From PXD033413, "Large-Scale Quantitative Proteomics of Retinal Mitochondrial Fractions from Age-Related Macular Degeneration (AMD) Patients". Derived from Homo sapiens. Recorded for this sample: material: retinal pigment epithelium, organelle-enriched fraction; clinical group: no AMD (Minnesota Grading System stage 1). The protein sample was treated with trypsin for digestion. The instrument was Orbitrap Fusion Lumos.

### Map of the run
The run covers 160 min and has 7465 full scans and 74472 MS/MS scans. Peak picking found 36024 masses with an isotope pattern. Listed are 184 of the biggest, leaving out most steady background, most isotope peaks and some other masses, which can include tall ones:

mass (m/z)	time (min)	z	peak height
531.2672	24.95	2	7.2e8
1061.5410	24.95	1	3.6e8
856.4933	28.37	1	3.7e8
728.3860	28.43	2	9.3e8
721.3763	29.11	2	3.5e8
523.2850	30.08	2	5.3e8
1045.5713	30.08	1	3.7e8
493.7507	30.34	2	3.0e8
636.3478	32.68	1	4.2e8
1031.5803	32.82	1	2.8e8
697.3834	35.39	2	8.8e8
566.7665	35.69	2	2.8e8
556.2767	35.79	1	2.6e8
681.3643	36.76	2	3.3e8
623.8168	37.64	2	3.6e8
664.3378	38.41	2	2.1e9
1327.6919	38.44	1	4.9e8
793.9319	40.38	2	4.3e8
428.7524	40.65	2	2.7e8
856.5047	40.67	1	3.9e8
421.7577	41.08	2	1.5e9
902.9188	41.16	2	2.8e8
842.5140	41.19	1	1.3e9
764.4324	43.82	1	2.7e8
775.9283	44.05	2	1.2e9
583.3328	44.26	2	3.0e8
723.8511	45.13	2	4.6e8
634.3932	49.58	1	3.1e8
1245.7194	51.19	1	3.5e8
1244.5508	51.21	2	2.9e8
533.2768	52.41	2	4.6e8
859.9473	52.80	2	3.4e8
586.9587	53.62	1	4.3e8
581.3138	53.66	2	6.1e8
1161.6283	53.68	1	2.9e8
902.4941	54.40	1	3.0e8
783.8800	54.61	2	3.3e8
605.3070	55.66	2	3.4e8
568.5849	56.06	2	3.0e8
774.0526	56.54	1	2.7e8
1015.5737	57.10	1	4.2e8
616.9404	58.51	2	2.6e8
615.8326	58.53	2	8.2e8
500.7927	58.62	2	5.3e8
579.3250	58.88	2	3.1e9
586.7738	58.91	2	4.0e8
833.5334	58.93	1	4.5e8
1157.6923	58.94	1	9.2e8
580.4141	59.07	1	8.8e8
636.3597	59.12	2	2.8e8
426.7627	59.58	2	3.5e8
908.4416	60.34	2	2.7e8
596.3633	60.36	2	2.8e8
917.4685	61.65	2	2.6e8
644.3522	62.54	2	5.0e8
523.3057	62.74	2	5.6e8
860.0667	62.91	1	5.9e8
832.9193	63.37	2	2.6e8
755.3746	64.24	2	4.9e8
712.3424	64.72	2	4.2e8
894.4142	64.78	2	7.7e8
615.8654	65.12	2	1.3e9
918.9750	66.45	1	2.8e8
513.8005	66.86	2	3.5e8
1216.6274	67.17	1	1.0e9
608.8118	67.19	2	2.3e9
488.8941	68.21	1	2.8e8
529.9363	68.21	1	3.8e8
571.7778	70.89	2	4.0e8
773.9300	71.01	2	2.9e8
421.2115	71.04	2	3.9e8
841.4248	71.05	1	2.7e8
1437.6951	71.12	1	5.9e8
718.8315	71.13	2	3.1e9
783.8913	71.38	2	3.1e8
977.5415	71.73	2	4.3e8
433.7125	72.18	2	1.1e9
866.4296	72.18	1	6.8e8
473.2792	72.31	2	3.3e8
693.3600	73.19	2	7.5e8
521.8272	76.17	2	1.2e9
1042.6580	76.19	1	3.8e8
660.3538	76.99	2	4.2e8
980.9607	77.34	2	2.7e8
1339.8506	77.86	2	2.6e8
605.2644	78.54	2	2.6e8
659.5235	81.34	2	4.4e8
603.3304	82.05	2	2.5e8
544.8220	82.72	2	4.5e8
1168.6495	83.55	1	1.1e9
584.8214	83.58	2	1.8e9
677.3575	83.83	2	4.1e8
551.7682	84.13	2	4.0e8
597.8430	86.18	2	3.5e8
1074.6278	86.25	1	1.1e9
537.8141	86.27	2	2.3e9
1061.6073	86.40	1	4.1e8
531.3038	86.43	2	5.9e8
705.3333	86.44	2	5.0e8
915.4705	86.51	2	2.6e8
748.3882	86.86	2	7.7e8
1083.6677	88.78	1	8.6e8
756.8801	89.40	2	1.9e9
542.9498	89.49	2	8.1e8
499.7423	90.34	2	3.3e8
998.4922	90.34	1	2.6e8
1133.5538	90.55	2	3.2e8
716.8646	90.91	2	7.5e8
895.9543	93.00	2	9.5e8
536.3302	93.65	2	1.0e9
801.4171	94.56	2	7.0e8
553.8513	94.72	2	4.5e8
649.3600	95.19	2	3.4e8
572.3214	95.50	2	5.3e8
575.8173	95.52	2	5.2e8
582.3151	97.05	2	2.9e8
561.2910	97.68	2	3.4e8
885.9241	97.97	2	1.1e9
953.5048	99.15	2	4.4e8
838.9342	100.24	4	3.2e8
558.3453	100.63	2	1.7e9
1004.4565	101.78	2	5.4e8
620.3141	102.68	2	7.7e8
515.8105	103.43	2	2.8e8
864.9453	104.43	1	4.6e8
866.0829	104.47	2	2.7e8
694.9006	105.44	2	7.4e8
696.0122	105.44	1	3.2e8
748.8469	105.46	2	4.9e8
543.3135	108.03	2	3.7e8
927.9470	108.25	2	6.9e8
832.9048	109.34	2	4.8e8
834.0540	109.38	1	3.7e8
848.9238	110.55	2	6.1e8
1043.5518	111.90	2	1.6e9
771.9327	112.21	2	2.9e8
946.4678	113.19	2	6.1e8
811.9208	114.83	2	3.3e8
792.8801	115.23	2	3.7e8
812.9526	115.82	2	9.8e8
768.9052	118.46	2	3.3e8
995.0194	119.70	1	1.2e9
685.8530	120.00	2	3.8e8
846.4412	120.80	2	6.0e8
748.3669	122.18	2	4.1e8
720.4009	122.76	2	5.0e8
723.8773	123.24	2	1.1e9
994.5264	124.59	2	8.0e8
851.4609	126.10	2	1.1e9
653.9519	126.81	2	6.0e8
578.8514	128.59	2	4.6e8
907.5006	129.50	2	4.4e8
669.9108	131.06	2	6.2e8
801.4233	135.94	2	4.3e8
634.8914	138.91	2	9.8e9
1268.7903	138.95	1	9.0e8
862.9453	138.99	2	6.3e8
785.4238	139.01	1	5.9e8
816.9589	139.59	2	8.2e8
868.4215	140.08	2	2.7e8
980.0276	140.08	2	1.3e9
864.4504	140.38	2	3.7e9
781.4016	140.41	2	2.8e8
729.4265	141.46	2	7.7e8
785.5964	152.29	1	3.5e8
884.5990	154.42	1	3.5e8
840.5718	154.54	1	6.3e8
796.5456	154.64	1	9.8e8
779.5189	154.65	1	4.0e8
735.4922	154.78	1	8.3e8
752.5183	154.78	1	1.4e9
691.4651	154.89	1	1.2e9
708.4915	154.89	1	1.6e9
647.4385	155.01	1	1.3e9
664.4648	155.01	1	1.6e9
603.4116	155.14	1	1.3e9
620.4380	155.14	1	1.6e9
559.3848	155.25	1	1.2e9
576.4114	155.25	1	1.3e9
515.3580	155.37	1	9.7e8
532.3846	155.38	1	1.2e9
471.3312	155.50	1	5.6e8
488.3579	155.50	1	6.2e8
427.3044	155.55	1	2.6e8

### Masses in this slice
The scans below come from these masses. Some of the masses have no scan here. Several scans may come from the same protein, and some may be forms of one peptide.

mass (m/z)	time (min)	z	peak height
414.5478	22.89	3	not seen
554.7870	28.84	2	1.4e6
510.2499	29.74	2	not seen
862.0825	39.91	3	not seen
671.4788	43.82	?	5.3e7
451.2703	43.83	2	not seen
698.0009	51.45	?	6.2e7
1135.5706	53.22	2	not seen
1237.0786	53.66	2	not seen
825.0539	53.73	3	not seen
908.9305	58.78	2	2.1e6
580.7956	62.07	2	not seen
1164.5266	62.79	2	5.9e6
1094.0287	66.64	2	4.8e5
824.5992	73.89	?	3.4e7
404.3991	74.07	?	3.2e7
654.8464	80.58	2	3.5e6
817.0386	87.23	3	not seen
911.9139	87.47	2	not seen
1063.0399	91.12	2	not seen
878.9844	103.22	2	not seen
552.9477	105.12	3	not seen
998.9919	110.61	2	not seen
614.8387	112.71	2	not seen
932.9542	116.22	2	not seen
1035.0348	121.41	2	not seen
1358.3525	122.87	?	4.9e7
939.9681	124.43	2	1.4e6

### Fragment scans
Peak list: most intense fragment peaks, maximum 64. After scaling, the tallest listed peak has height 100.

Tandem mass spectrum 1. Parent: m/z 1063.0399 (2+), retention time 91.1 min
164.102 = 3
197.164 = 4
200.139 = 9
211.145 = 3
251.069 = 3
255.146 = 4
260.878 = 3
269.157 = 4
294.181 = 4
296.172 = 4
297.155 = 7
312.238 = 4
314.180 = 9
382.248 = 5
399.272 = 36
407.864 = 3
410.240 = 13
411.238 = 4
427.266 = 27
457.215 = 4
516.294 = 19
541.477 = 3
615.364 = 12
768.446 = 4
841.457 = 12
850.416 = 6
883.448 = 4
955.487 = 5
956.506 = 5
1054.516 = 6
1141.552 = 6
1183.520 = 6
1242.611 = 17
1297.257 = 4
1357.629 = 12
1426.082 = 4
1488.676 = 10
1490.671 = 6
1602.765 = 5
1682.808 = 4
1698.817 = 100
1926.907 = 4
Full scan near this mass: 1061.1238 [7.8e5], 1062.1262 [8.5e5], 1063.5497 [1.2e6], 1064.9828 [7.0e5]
Possible sequences:
1. KANIPIMDTGENPEVPFPR, probability 0.99
From: V-type proton ATPase 116 kDa subunit a 1 (ATP6V0A1, Q93050)
Annotation:
200.139 → b2
211.145 → int IP
255.146 → y2-NH3
296.172 → b3-H2O
297.155 → b3-NH3
314.180 → b3
399.272 → a4
410.240 → b4-NH3
427.266 → b4
457.215 → int PIMD
516.294 → y4
615.364 → y5
768.446 → b7
841.457 → y7
955.487 → y8
1054.516 → p-NH3++
1141.552 → y10
1242.611 → y11
1357.629 → y12
1488.676 → y13
1698.817 → y15

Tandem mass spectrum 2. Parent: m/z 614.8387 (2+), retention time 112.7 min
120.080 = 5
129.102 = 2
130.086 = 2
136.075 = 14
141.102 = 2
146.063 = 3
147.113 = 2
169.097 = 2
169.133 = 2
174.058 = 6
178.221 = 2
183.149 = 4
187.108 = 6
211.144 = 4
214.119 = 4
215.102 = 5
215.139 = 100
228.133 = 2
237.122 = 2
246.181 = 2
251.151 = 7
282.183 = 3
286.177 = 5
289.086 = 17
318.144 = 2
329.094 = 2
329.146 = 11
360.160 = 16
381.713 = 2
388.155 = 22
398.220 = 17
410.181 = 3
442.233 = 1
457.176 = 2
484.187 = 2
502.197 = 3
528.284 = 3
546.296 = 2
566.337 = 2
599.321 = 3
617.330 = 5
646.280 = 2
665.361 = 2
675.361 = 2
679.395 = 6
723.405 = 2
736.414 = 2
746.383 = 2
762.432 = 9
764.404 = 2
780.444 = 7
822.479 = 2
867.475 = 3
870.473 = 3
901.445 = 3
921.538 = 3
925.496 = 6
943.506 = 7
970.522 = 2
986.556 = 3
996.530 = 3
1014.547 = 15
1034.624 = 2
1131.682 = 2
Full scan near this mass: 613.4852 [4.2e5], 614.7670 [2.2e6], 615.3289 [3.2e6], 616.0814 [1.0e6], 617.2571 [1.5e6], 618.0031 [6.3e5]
Possible sequences:
1. IHFPLATYAPV, probability 0.99
From: Tubulin alpha-1B chain (TUBA1B, P68363) (or a close relative)
Annotation:
120.080 → imm(F)
136.075 → imm(Y)
141.102 → int AP-CO
169.097 → int AP
183.149 → int PL-CO
211.144 → int PL
215.139 → y2
251.151 → b2
282.183 → int PLA
286.177 → y3
398.220 → b3
546.296 → int PLATY
617.330 → int PLATYA
679.395 → b6
762.432 → b7-H2O
780.444 → b7
925.496 → b8-H2O
943.506 → b8
996.530 → b9-H2O
1014.547 → b9

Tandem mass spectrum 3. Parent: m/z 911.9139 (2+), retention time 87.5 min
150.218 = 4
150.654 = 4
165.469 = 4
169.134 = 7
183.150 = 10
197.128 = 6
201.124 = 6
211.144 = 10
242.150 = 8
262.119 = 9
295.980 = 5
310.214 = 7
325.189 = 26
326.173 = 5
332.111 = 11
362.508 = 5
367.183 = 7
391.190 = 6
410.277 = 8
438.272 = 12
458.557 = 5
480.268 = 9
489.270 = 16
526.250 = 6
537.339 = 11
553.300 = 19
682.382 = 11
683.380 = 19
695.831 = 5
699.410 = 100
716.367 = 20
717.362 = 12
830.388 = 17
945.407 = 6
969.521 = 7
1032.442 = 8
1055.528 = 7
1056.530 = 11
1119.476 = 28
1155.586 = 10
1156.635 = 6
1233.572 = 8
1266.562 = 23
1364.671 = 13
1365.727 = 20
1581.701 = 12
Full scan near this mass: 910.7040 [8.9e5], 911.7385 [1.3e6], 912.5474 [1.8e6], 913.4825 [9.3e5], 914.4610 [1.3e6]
Possible sequences:
1. LQDSLFSSDSGFSNYR, probability 0.90
From: Diacylglycerol O-acyltransferase 1 (DGAT1, O75907)
Annotation:
242.150 → b2
830.388 → y7
945.407 → y8
1032.442 → y9
1119.476 → y10
1266.562 → y11
1581.701 → y14

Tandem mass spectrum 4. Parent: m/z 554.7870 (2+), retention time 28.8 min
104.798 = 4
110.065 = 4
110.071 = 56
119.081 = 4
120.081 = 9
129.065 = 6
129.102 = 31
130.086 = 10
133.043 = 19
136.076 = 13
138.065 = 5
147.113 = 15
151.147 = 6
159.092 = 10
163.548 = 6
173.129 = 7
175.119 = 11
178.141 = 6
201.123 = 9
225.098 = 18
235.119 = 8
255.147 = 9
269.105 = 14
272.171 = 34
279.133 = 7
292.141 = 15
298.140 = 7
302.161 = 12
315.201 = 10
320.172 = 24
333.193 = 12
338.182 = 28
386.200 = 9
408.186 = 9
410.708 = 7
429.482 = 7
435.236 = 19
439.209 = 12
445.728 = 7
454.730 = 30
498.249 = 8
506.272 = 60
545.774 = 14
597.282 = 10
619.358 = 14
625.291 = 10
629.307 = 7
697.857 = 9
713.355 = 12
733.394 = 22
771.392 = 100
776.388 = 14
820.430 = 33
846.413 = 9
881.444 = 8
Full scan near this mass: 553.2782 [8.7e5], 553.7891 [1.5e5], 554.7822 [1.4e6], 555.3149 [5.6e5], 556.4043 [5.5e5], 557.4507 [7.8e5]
Possible sequences:
1. LSHPGHFWK, probability 0.99
From: Kinase suppressor of Ras 1 (KSR1, Q8IVT5) (or a close relative)
Annotation:
110.071 → imm(H)
120.081 → imm(F)
129.102 → y1-H2O
130.086 → y1-NH3
147.113 → y1
159.092 → imm(W)
173.129 → a2
201.123 → b2
225.098 → int SH
235.119 → int HP
292.141 → int HPG
320.172 → b3-H2O
333.193 → y2
338.182 → b3
386.200 → y6++
435.236 → b4
439.209 → int PGHF
454.730 → y7++
498.249 → y8++
545.774 → p-H2O++
625.291 → int PGHFW
629.307 → b6
771.392 → y6
776.388 → b7

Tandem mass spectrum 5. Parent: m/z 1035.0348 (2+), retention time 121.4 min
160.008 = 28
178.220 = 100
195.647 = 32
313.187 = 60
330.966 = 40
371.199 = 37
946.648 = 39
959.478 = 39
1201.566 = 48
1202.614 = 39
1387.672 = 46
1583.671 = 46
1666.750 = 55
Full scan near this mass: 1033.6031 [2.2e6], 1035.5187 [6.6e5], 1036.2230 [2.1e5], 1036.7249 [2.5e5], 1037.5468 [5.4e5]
Possible sequences:
1. QAIIQQWLEGTLSESTHK, probability 0.60
From: Conserved oligomeric Golgi complex subunit 2 (COG2, Q14746), if the peptide is right
Annotation:
313.187 → b3
959.478 → y9
1387.672 → y12

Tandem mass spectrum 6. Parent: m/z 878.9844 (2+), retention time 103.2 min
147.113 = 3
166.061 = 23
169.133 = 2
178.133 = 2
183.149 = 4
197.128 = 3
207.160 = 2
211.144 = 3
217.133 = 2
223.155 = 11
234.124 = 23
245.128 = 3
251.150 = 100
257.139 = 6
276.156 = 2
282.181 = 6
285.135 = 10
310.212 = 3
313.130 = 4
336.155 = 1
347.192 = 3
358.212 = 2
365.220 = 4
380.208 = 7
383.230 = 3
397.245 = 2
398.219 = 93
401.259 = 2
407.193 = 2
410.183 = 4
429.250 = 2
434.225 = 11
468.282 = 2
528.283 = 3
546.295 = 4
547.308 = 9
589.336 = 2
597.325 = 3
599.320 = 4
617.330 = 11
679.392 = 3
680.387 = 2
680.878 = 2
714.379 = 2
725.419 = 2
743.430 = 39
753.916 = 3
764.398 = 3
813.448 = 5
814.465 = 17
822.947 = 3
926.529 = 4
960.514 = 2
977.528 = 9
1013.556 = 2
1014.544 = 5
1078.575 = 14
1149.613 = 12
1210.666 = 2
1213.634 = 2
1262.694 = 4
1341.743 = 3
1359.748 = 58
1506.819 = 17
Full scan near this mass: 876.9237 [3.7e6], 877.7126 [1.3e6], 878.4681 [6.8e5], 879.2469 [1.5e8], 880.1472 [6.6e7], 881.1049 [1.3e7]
Against scan 2, the neutral mass is about 528.29 Da heavier. Shared peaks include that scan's b2, b3, b6 and b9. Moved by the same mass: that scan's y2 to 743.430 (y7 here), y3 to 814.465 (y8 here).
Possible sequences:
1. IHFPLATYAPVISAEK, probability 0.99
From: Tubulin alpha-1B chain (TUBA1B, P68363) (or a close relative)
Annotation:
147.113 → y1
169.133 → int PV-CO
183.149 → int PL-CO
197.128 → int PV
211.144 → int PL
217.133 → int FP-CO
223.155 → a2
245.128 → int FP
251.150 → b2
257.139 → int HF-CO
276.156 → y2
282.181 → int PLA
285.135 → int HF
310.212 → int PVI
336.155 → int ATY
347.192 → y3
358.212 → int FPL
380.208 → b3-H2O
383.230 → int PLAT
397.245 → int PVIS
398.219 → b3
407.193 → int ATYA
429.250 → int FPLA
434.225 → y4
468.282 → int PVISA
546.295 → int PLATY
547.308 → y5
597.325 → int PVISAE
617.330 → int PLATYA
679.392 → b6
680.387 → y13++
725.419 → y7-H2O
743.430 → y7
753.916 → y14++
814.465 → y8
960.514 → y9-NH3
977.528 → y9
1014.544 → b9
1078.575 → y10
1149.613 → y11
1210.666 → b11
1262.694 → y12
1341.743 → y13-H2O
1359.748 → y13
1506.819 → y14

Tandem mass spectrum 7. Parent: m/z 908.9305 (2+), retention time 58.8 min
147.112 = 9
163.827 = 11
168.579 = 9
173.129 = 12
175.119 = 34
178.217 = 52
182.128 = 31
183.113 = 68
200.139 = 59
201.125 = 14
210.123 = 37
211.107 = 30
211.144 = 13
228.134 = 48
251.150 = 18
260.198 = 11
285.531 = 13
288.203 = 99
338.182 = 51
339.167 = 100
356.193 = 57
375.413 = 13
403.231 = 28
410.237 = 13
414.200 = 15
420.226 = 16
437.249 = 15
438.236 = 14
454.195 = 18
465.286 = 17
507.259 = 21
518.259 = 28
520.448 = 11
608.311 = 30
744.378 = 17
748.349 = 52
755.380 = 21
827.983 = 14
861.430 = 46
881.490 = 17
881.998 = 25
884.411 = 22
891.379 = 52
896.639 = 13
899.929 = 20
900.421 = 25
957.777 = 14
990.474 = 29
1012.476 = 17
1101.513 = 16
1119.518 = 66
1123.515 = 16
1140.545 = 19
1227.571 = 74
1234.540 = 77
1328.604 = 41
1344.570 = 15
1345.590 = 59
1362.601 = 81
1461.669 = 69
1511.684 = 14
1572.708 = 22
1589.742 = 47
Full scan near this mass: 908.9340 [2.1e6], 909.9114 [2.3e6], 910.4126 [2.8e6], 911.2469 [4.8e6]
Possible sequences:
1. QVQVQDEEITEDDLR, probability 0.99
From: Syntaxin-7 (STX7, O15400)
Annotation:
175.119 → y1
200.139 → a2
210.123 → b2-H2O
211.107 → b2-NH3
228.134 → b2
288.203 → y2
338.182 → b3-H2O
339.167 → b3-NH3
356.193 → b3
403.231 → y3
437.249 → b4-H2O
438.236 → b4-NH3
518.259 → y4
748.349 → y6
861.430 → y7
899.929 → p-H2O++
900.421 → p-NH3++
990.474 → y8
1101.513 → y9-H2O
1119.518 → y9
1234.540 → y10
1362.601 → y11
1461.669 → y12
1572.708 → y13-NH3
1589.742 → y13

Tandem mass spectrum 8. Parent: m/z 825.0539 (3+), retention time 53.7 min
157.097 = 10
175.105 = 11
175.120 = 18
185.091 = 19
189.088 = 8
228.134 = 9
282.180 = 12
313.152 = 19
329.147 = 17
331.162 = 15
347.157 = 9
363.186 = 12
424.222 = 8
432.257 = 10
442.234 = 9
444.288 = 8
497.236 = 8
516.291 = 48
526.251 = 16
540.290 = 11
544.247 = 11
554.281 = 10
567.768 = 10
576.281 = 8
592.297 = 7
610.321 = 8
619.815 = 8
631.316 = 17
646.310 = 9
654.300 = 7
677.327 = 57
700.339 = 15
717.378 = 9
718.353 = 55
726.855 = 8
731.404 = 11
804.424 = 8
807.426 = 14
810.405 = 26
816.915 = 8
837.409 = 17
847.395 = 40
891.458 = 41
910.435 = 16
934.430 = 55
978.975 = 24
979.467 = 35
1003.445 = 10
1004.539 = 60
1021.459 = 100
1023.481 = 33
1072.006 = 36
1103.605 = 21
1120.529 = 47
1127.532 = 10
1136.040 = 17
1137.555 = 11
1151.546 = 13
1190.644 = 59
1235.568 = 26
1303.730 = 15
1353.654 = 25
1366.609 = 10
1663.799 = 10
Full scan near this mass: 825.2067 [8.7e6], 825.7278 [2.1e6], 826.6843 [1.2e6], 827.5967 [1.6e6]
Possible sequences:
1. TTQWHRPSLMDVSSESDNNIR, probability 0.99
From: E3 ubiquitin-protein ligase NEDD4-like (NEDD4L, Q96PU5)
Annotation:
175.105 → a2
175.120 → y1
185.091 → b2-H2O
228.134 → int NI
313.152 → b3-H2O
331.162 → b3
516.291 → y4
544.247 → int PSLMD
554.281 → b9++
619.815 → b10++
631.316 → y5
654.300 → b5
677.327 → b11++
700.339 → y6-H2O
718.353 → y6
726.855 → b12++
810.405 → b6
847.395 → y7
910.435 → y16++
934.430 → y8
978.975 → y17++
1003.445 → y9-H2O
1021.459 → y9
1072.006 → y18++
1120.529 → y10
1127.532 → y19-NH3++
1136.040 → y19++
1235.568 → y11
1353.654 → b11
1366.609 → y12

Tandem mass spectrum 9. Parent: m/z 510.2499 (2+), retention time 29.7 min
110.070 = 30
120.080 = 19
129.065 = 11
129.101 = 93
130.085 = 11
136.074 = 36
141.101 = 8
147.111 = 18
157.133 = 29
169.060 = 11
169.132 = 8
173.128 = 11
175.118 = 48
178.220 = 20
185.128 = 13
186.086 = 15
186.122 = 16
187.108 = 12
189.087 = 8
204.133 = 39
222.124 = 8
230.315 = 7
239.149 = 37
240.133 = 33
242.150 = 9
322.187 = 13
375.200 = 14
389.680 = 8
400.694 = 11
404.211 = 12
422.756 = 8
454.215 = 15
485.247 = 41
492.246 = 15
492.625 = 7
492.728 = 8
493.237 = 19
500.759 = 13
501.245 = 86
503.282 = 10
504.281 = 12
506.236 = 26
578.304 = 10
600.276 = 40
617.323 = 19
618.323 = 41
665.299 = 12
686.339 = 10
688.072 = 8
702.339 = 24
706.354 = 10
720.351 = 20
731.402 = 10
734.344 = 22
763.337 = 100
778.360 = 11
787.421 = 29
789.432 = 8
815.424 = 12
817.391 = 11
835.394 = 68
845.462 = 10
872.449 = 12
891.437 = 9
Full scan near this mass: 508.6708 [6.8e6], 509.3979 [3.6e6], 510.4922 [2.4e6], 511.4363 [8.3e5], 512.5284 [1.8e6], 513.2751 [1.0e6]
Possible sequences:
1. QKYDYFR, probability 0.99
From: E3 ubiquitin-protein ligase NEDD4-like (NEDD4L, Q96PU5)
Annotation:
120.080 → imm(F)
136.074 → imm(Y)
175.118 → y1
239.149 → b2-H2O
240.133 → b2-NH3
322.187 → y2
485.247 → y3
501.245 → p-H2O++
600.276 → y4
763.337 → y5
891.437 → y6

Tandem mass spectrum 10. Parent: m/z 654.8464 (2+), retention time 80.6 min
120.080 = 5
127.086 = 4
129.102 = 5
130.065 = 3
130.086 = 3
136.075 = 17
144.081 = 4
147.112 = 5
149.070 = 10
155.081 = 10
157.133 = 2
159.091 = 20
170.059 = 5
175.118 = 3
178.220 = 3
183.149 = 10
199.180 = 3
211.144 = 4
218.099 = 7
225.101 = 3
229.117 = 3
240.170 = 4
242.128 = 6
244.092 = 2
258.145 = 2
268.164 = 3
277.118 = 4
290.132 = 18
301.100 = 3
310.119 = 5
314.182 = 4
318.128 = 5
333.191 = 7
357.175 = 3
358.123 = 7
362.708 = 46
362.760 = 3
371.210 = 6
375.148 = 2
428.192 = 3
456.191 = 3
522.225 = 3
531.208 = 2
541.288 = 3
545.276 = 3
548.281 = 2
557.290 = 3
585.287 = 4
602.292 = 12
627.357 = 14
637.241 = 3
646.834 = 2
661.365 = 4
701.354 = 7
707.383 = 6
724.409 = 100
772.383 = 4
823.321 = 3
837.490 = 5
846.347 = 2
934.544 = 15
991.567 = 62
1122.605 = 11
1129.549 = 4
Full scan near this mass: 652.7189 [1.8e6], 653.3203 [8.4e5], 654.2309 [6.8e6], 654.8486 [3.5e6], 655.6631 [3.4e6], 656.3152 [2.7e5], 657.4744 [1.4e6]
Possible sequences:
1. WMGPIPPAVNAR, probability 0.99
From: Glutathione S-transferase kappa 1 (GSTK1, Q9Y2Q3)
Annotation:
127.086 → int GP-CO
155.081 → int GP
159.091 → imm(W)
175.118 → y1
183.149 → int PI-CO
211.144 → int PI
268.164 → int GPI
290.132 → a2
314.182 → y6++
318.128 → b2
362.708 → y7++
375.148 → b3
557.290 → a5
585.287 → b5
627.357 → y6
707.383 → y7-NH3
724.409 → y7
837.490 → y8
934.544 → y9
991.567 → y10
1122.605 → y11

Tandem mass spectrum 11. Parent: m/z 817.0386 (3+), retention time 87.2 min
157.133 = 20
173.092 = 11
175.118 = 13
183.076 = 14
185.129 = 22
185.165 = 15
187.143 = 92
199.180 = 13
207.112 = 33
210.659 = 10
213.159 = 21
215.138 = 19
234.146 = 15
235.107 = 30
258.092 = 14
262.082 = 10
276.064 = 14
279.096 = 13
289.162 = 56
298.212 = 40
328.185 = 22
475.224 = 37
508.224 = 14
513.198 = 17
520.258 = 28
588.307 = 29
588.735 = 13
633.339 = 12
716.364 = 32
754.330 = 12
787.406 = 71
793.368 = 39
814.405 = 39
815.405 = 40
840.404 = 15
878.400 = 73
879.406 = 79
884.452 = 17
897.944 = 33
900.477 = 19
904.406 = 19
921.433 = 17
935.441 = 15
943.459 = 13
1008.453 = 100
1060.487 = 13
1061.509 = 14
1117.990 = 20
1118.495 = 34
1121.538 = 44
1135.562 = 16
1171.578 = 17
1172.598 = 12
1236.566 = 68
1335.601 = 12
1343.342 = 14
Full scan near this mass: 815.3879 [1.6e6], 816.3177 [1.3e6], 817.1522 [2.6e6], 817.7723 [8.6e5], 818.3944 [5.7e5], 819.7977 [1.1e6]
Possible sequences:
1. TLPC(cam)LHTYC(cam)QDC(cam)LAQLADGGR, probability 0.90
From: E3 ubiquitin-protein ligase TRIM56 (TRIM56, Q9BRZ2)
Annotation:
175.118 → y1
187.143 → a2
215.138 → b2
289.162 → y3
475.224 → y5
588.307 → y6
716.364 → y7
787.406 → y8
900.477 → y9
1117.990 → y19++
1118.495 → y19++ iso1
Probable co-eluting peptide: FSYDLSQC(cam)INQMK (2+), giving b2 235.107, b4 513.198, y5 633.339, y6 793.368, y8 1008.453, y9 1121.538, y10 1236.566

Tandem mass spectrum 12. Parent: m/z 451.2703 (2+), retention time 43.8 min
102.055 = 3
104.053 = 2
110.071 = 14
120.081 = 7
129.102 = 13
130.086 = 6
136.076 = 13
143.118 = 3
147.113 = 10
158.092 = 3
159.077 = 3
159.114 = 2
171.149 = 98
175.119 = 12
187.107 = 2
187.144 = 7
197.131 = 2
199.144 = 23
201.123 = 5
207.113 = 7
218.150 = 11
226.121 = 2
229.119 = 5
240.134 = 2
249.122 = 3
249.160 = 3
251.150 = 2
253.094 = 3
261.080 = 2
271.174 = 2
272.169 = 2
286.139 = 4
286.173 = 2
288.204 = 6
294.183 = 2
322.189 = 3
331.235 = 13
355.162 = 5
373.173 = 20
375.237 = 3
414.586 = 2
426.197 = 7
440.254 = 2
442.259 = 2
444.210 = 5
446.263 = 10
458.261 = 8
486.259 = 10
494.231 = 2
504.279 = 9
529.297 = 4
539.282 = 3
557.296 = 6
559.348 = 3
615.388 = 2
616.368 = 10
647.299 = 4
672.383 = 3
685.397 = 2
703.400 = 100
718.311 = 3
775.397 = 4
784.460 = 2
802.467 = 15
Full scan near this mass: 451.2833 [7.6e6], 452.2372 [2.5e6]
Possible sequences:
1. VVSGIDLAK, probability 0.99
From: E3 ubiquitin-protein ligase NEDD4-like (NEDD4L, Q96PU5)
Annotation:
129.102 → y1-H2O
130.086 → y1-NH3
147.113 → y1
159.114 → int VS-CO
171.149 → a2
187.107 → int VS
199.144 → b2
201.123 → y2-NH3
218.150 → y2
229.119 → int ID
271.174 → y5-H2O++
286.139 → int GID
286.173 → b3
331.235 → y3
373.173 → int SGID
446.263 → y4
559.348 → y5
616.368 → y6
703.400 → y7
784.460 → y8-H2O
802.467 → y8

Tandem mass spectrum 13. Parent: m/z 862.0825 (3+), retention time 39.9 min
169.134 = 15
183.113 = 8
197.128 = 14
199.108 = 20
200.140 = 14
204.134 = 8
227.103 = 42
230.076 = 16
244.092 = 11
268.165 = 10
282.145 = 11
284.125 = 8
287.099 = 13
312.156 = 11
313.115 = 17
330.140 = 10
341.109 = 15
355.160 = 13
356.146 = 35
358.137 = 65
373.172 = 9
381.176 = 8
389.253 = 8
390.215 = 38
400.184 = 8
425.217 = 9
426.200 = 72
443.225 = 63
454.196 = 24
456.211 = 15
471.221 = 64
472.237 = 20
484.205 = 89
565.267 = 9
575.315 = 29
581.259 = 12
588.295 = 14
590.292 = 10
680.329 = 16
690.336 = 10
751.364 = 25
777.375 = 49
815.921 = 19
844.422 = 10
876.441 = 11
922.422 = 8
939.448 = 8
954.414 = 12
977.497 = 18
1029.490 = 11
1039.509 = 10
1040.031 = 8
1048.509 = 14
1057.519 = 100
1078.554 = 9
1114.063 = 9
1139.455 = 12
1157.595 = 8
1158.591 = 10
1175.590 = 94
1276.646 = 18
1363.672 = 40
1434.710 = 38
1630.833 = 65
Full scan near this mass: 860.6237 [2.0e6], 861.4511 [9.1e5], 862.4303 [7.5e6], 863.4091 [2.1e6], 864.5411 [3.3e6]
Possible sequences:
1. AGDNIPEEQPVASTPTTVSDGENKK, probability 0.99
From: Thioredoxin-related transmembrane protein 2 (TMX2, Q9Y320)
Annotation:
169.134 → int PV-CO
197.128 → int PV
199.108 → int TP
227.103 → int PE
230.076 → int DN
244.092 → b3
268.165 → int PVA
287.099 → int GDN
330.140 → a4
341.109 → b4-NH3
355.160 → int EQP
356.146 → int PEE
358.137 → b4
389.253 → y3
400.184 → int GDNI
443.225 → a5
454.196 → b5-NH3
471.221 → b5
484.205 → int PEEQ
575.315 → y5
581.259 → int PEEQP
588.295 → y11++
680.329 → int PEEQPV
690.336 → y6
777.375 → y7
815.921 → y16++
876.441 → y8
954.414 → b9
977.497 → y9
1048.509 → y20-H2O++
1057.519 → y20++
1078.554 → y10
1114.063 → y21++
1157.595 → y11-H2O
1158.591 → y11-H2O iso1
1175.590 → y11
1276.646 → y12
1363.672 → y13
1434.710 → y14
1630.833 → y16

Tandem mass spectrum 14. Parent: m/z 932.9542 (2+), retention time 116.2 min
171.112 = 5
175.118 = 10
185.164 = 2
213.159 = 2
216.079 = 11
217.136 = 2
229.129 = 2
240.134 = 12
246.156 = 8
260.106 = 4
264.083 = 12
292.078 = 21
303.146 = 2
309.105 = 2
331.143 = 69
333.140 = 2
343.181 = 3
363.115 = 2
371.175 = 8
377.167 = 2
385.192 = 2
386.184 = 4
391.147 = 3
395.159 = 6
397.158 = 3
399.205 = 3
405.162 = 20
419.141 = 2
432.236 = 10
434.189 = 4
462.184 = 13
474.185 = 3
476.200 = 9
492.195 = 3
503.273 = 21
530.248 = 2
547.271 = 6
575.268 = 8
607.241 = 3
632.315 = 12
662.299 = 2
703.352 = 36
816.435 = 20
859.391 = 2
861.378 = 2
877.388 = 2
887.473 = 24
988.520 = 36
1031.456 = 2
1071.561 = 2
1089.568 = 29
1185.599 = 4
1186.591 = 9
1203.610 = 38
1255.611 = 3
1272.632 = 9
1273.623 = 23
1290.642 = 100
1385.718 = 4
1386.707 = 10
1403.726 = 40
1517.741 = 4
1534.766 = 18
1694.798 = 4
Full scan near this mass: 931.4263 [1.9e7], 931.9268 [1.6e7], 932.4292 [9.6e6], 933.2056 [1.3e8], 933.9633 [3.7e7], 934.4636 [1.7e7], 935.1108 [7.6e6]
Possible sequences:
1. AVC(cam)MLSNTTAIAEAWAR, probability 0.99
From: Tubulin alpha-1B chain (TUBA1B, P68363) (or a close relative)
Annotation:
171.112 → b2
175.118 → y1
229.129 → y2-NH3
246.156 → y2
260.106 → int VC(cam)
264.083 → int C(cam)M-CO
292.078 → int C(cam)M
303.146 → a3
331.143 → b3
391.147 → int VC(cam)M
405.162 → int C(cam)ML
432.236 → y3
434.189 → a4
462.184 → b4
492.195 → int C(cam)MLS
503.273 → y4
547.271 → a5
575.268 → b5
632.315 → y5
662.299 → b6
703.352 → y6
816.435 → y7
877.388 → b8
887.473 → y8
988.520 → y9
1031.456 → b10-H2O
1071.561 → y10-H2O
1089.568 → y10
1185.599 → y11-H2O
1186.591 → y11-NH3
1203.610 → y11
1272.632 → y12-H2O
1273.623 → y12-NH3
1290.642 → y12
1385.718 → y13-H2O
1386.707 → y13-NH3
1403.726 → y13
1517.741 → y14-NH3
1534.766 → y14
1694.798 → y15

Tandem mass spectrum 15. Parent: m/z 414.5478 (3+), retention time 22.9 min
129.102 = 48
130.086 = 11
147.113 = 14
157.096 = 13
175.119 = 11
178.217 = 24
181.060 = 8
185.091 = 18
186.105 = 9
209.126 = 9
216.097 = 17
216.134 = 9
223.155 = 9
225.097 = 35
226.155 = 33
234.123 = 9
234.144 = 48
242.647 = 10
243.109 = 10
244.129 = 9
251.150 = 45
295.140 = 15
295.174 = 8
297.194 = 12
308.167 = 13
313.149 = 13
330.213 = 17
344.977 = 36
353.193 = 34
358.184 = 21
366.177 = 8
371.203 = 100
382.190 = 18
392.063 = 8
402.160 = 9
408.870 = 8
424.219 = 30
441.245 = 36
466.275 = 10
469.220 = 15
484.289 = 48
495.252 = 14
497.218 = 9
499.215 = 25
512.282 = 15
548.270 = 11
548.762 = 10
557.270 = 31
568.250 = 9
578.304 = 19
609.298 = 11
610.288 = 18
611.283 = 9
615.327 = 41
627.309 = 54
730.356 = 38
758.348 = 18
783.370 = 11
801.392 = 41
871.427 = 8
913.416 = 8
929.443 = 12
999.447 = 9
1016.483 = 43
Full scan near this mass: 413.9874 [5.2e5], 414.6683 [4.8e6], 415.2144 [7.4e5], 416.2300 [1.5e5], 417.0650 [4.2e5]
Possible sequences:
1. KPSQADMLHSK, probability 0.99
From: Ermin (ERMN, Q8TAM6)
Annotation:
129.102 → y1-H2O
130.086 → y1-NH3
147.113 → y1
157.096 → b3++
185.091 → int PS
186.105 → y3++
209.126 → b2-NH3
216.097 → int SQ
216.134 → y2-H2O
223.155 → int LH-CO
225.097 → int HS
226.155 → b2
234.144 → y2
242.647 → y4++
251.150 → int LH
295.140 → int PSQ-H2O
295.174 → b3-H2O
308.167 → y5++
313.149 → int PSQ
353.193 → y3-H2O
371.203 → y3
382.190 → int MLH
402.160 → int SQAD
408.870 → p-NH3+++
424.219 → b4-NH3
441.245 → b4
466.275 → y4-H2O
469.220 → int MLHS
484.289 → y4
495.252 → b5-NH3
497.218 → int DMLH
499.215 → int PSQAD
512.282 → b5
548.270 → b10++
548.762 → y10-NH3++
557.270 → y10++
609.298 → b6-H2O
610.288 → b6-NH3
615.327 → y5
627.309 → b6
730.356 → y6
758.348 → b7
801.392 → y7
871.427 → b8
929.443 → y8
999.447 → y9-NH3
1016.483 → y9

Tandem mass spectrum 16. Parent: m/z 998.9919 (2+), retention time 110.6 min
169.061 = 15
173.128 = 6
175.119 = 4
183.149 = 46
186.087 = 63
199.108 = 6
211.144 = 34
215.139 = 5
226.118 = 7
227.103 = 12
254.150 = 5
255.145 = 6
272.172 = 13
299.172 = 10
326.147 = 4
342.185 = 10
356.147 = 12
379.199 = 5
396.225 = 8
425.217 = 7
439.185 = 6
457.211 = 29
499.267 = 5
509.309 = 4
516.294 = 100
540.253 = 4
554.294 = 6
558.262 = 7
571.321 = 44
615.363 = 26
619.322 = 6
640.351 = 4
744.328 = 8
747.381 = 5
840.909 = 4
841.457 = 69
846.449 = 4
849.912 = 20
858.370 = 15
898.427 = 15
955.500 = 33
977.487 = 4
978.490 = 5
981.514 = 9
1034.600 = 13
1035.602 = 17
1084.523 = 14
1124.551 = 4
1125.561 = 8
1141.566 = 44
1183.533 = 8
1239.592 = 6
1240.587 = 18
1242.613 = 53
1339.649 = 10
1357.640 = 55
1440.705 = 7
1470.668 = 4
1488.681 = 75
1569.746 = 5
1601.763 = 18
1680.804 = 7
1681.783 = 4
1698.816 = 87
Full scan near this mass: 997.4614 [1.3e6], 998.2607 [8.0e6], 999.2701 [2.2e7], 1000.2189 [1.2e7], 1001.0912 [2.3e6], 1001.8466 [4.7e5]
Compared with scan 1, the neutral mass is about 128.10 Da lighter. Recurring here: that scan's y5, y7, y8, y10, y11, y12, y13 and y15. Moved by the same mass: that scan's b3 to 186.087 (b2 here), b4 to 299.172 (b3 here), b7 to 640.351 (b6 here).
Possible sequences:
1. ANIPIMDTGENPEVPFPR, probability 0.99
From: V-type proton ATPase 116 kDa subunit a 1 (ATP6V0A1, Q93050)
Annotation:
169.061 → b2-NH3
175.119 → y1
183.149 → int IP-CO
186.087 → b2
199.108 → int PE-CO
211.144 → int IP
227.103 → int PE
255.145 → y2-NH3
272.172 → y2
299.172 → b3
342.185 → int PIM
379.199 → b4-NH3
396.225 → b4
457.211 → int PIMD
499.267 → y4-NH3
509.309 → b5
516.294 → y4
558.262 → int PIMDT
615.363 → y5
640.351 → b6
840.909 → y15-H2O++
841.457 → y7
849.912 → y15++
955.500 → y8
1141.566 → y10
1242.613 → y11
1357.640 → y12
1470.668 → y13-H2O
1488.681 → y13
1601.763 → y14
1680.804 → y15-H2O
1681.783 → y15-NH3
1698.816 → y15

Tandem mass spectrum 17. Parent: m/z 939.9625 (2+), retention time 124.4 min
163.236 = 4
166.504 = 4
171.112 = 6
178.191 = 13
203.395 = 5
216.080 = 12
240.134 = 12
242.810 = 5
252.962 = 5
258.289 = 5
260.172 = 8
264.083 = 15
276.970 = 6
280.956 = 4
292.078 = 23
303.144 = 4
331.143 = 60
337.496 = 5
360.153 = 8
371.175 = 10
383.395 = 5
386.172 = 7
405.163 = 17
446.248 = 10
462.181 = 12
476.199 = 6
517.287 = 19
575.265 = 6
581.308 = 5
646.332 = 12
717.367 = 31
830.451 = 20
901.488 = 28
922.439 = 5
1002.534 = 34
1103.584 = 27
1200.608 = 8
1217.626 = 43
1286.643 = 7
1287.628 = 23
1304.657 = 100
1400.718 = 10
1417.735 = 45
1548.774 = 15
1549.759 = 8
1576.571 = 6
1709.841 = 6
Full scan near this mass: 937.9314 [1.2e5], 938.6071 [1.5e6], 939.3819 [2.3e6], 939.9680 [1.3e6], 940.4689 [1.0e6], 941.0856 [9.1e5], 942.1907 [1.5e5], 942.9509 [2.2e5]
Relative to scan 14, this peptide measures about 14.02 Da heavier. Shared peaks include scan 14's b2, b3, b4 and b5. Moved by the same mass: scan 14's y2 to 260.172, y3 to 446.248, y4 to 517.287, y5 to 646.332, y6 to 717.367.
Possible sequences:
1. AVC(cam)MLSNTTAIAEAWAR(me), probability 0.90
From: Tubulin alpha-1B chain (TUBA1B, P68363) (or a close relative)
Annotation:
171.112 → b2
260.172 → y2
264.083 → int C(cam)M-CO
292.078 → int C(cam)M
303.144 → a3
331.143 → b3
405.163 → int C(cam)ML
446.248 → y3
462.181 → b4
517.287 → y4
575.265 → b5
646.332 → y5
717.367 → y6
830.451 → y7
901.488 → y8
1002.534 → y9
1103.584 → y10
1200.608 → y11-NH3
1217.626 → y11
1286.643 → y12-H2O
1287.628 → y12-NH3
1304.657 → y12
1400.718 → y13-NH3
1417.735 → y13
1548.774 → y14

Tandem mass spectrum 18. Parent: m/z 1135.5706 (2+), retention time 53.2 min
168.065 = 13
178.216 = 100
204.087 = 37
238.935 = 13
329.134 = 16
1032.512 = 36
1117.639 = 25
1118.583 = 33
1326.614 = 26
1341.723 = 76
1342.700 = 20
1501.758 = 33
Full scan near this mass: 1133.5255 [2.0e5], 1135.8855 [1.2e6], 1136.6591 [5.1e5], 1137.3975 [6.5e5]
Possible sequences:
1. AGKPAC(cam)ALC(cam)PLVGGTSTGGPATAR, probability 0.60
From: E3 ubiquitin-protein ligase TRIM56 (TRIM56, Q9BRZ2), if the peptide is right
Annotation:
1032.512 → y12
1341.723 → y15
1501.758 → y16

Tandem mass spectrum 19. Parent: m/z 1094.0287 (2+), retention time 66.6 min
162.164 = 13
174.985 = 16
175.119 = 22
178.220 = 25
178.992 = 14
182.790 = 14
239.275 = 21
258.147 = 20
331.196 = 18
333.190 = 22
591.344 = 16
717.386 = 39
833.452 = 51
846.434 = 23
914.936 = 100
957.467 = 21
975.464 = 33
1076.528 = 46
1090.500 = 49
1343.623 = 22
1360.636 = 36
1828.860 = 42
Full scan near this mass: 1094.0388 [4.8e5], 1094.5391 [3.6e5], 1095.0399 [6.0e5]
Possible sequences:
1. SGLTPGSGGLGNVDEEPTSVTGR, probability 0.90
From: Bridge-like lipid transfer protein family member 1 (BLTP1, Q2LD37)
Annotation:
175.119 → y1
258.147 → b3
333.190 → y3
717.386 → y7
846.434 → y8
914.936 → y19++
957.467 → y9-H2O
975.464 → y9
1090.500 → y10
1343.623 → y13-NH3
1360.636 → y13
1828.860 → y19

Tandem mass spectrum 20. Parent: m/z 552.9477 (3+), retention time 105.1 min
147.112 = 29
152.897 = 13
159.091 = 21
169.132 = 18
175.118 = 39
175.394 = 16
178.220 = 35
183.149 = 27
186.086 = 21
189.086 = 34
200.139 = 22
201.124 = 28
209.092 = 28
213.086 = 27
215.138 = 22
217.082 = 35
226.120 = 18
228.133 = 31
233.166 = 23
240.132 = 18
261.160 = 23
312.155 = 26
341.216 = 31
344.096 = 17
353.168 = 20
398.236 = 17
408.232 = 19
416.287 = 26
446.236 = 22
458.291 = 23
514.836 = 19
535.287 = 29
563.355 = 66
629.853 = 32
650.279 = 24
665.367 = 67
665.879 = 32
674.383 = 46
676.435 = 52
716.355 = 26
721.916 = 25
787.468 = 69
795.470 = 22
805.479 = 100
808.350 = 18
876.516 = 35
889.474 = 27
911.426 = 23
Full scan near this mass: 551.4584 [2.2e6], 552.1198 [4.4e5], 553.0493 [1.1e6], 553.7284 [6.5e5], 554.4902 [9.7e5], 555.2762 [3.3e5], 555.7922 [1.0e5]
Possible sequences:
1. EKYDNMAELFAVVK, probability 0.99
From: Vacuolar protein sorting-associated protein 28 homolog (VPS28, Q9UK41)
Annotation:
147.112 → y1
240.132 → b2-H2O
416.287 → y4
563.355 → y5
650.279 → b5
676.435 → y6
787.468 → y7-H2O
805.479 → y7
876.516 → y8

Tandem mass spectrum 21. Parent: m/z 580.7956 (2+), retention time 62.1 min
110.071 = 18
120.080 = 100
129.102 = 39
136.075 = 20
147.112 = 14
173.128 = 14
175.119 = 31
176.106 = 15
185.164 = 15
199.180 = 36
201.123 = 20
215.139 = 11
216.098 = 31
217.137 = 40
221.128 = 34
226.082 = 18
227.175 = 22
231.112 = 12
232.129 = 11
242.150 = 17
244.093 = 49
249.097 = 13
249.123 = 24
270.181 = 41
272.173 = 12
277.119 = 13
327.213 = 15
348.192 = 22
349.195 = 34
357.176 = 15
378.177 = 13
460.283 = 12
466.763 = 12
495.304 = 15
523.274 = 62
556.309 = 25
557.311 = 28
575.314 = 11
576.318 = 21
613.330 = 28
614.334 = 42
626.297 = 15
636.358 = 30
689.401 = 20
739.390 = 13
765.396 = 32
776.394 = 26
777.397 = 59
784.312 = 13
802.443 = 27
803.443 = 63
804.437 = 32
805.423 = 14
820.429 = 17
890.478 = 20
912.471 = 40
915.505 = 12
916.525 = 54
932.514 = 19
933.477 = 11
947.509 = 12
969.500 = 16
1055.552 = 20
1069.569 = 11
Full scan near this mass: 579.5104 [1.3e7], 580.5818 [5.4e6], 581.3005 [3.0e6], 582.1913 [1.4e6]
Possible sequences:
1. FTFELPNHR, probability 0.99
From: Bridge-like lipid transfer protein family member 1 (BLTP1, Q2LD37)
Annotation:
110.071 → imm(H)
120.080 → imm(F)
175.119 → y1
221.128 → a2
231.112 → b2-H2O
249.123 → b2
378.177 → b3-H2O
523.274 → y4
636.358 → y5
765.396 → y6
912.471 → y7

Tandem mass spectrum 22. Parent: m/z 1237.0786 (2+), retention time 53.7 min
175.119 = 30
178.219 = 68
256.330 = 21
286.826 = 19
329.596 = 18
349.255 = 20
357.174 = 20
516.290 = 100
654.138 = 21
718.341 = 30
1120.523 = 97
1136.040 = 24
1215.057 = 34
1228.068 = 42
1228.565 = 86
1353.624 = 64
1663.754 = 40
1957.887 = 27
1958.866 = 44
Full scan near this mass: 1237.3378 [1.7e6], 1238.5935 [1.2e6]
Same neutral mass as scan 8, in a different charge state and at about the same time. Shared peaks include that scan's b11, y1, y4, y6, y10 and y19++.
Possible sequences:
1. TTQWHRPSLMDVSSESDNNIR, probability 0.90
From: E3 ubiquitin-protein ligase NEDD4-like (NEDD4L, Q96PU5)
Annotation:
175.119 → y1
516.290 → y4
718.341 → y6
1120.523 → y10
1136.040 → y19++
1228.068 → p-H2O++
1228.565 → p-NH3++
1353.624 → b11
1663.754 → y15
1957.887 → b17

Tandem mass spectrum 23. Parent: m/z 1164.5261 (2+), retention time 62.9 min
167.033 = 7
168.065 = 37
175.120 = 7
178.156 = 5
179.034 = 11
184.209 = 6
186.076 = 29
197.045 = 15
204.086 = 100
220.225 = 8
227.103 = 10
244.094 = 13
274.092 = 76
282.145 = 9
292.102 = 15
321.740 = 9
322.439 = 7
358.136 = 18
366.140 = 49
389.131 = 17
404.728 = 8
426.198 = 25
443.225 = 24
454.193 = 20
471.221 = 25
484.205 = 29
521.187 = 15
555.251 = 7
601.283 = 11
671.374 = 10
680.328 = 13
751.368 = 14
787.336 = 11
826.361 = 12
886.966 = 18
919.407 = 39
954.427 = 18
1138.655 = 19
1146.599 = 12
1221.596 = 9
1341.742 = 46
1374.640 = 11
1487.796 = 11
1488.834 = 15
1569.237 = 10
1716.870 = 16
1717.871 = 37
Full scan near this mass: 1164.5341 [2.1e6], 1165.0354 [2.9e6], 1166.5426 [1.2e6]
Relative to scan 13, the neutral mass is about 256.19 Da lighter. The peaks in common include that scan's b3, b4, b5 and b9. Moved by the same mass: that scan's y7 to 521.187 (y5 here), y11 to 919.407 (y9 here), y16 to 1374.640 (y14 here).
Possible sequences:
1. AGDNIPEEQPVASTPTTVSDGEN, probability 0.90
From: Thioredoxin-related transmembrane protein 2 (TMX2, Q9Y320)
Annotation:
244.094 → b3
358.136 → b4
443.225 → a5
454.193 → b5-NH3
471.221 → b5
521.187 → y5
826.361 → b8
919.407 → y9
954.427 → b9
1221.596 → b12
1374.640 → y14

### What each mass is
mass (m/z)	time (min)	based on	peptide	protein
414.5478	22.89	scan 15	KPSQADMLHSK	ERMN
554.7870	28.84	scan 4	LSHPGHFWK	KSR1 (or a close relative)
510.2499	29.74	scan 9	QKYDYFR	NEDD4L
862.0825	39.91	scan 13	AGDNIPEEQPVASTPTTVSDGENKK	TMX2
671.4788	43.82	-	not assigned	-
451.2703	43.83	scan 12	VVSGIDLAK	NEDD4L
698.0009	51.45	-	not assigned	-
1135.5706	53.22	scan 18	AGKPAC(cam)ALC(cam)PLVGGTSTGGPATAR (uncertain)	TRIM56, if the peptide is right
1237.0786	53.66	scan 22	TTQWHRPSLMDVSSESDNNIR	NEDD4L
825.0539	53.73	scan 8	TTQWHRPSLMDVSSESDNNIR	NEDD4L
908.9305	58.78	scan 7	QVQVQDEEITEDDLR	STX7
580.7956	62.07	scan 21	FTFELPNHR	BLTP1
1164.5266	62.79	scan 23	AGDNIPEEQPVASTPTTVSDGEN	TMX2
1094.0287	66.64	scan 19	SGLTPGSGGLGNVDEEPTSVTGR	BLTP1
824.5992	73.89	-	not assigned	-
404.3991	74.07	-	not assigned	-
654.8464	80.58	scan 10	WMGPIPPAVNAR	GSTK1
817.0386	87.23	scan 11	TLPC(cam)LHTYC(cam)QDC(cam)LAQLADGGR	TRIM56
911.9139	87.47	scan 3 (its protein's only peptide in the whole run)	LQDSLFSSDSGFSNYR	DGAT1 (rests on one peptide)
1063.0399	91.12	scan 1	KANIPIMDTGENPEVPFPR	ATP6V0A1
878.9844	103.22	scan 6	IHFPLATYAPVISAEK	TUBA1B (or a close relative)
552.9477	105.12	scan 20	EKYDNMAELFAVVK	VPS28
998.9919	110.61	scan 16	ANIPIMDTGENPEVPFPR	ATP6V0A1
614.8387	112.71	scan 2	IHFPLATYAPV	TUBA1B (or a close relative)
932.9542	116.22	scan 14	AVC(cam)MLSNTTAIAEAWAR	TUBA1B (or a close relative)
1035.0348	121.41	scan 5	QAIIQQWLEGTLSESTHK (uncertain)	COG2, if the peptide is right
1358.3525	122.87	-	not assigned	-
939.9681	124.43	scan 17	AVC(cam)MLSNTTAIAEAWAR(me)	TUBA1B (or a close relative)

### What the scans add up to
- Scans 1 and 16: 2 peptides of V-type proton ATPase 116 kDa subunit a 1 (ATP6V0A1, Q93050). These scans cover residues 74-92 of its 837 residues.
- Scans 2, 6, 14 and 17: 3 peptides of Tubulin alpha-1B chain (TUBA1B, P68363). These scans cover residues 265-280 and 374-390 of its 451 residues. Each could also come from a close relative.
- Scans 8, 9, 12 and 22: 3 peptides of E3 ubiquitin-protein ligase NEDD4-like (NEDD4L, Q96PU5). These scans cover residues 26-34, 218-238 and 599-605 of its 975 residues.
- Scans 13 and 23: 2 peptides of Thioredoxin-related transmembrane protein 2 (TMX2, Q9Y320). These scans cover residues 270-294 of its 296 residues.
- Scans 19 and 21: 2 peptides of Bridge-like lipid transfer protein family member 1 (BLTP1, Q2LD37). These scans cover residues 3018-3026 and 4175-4197 of its 5005 residues.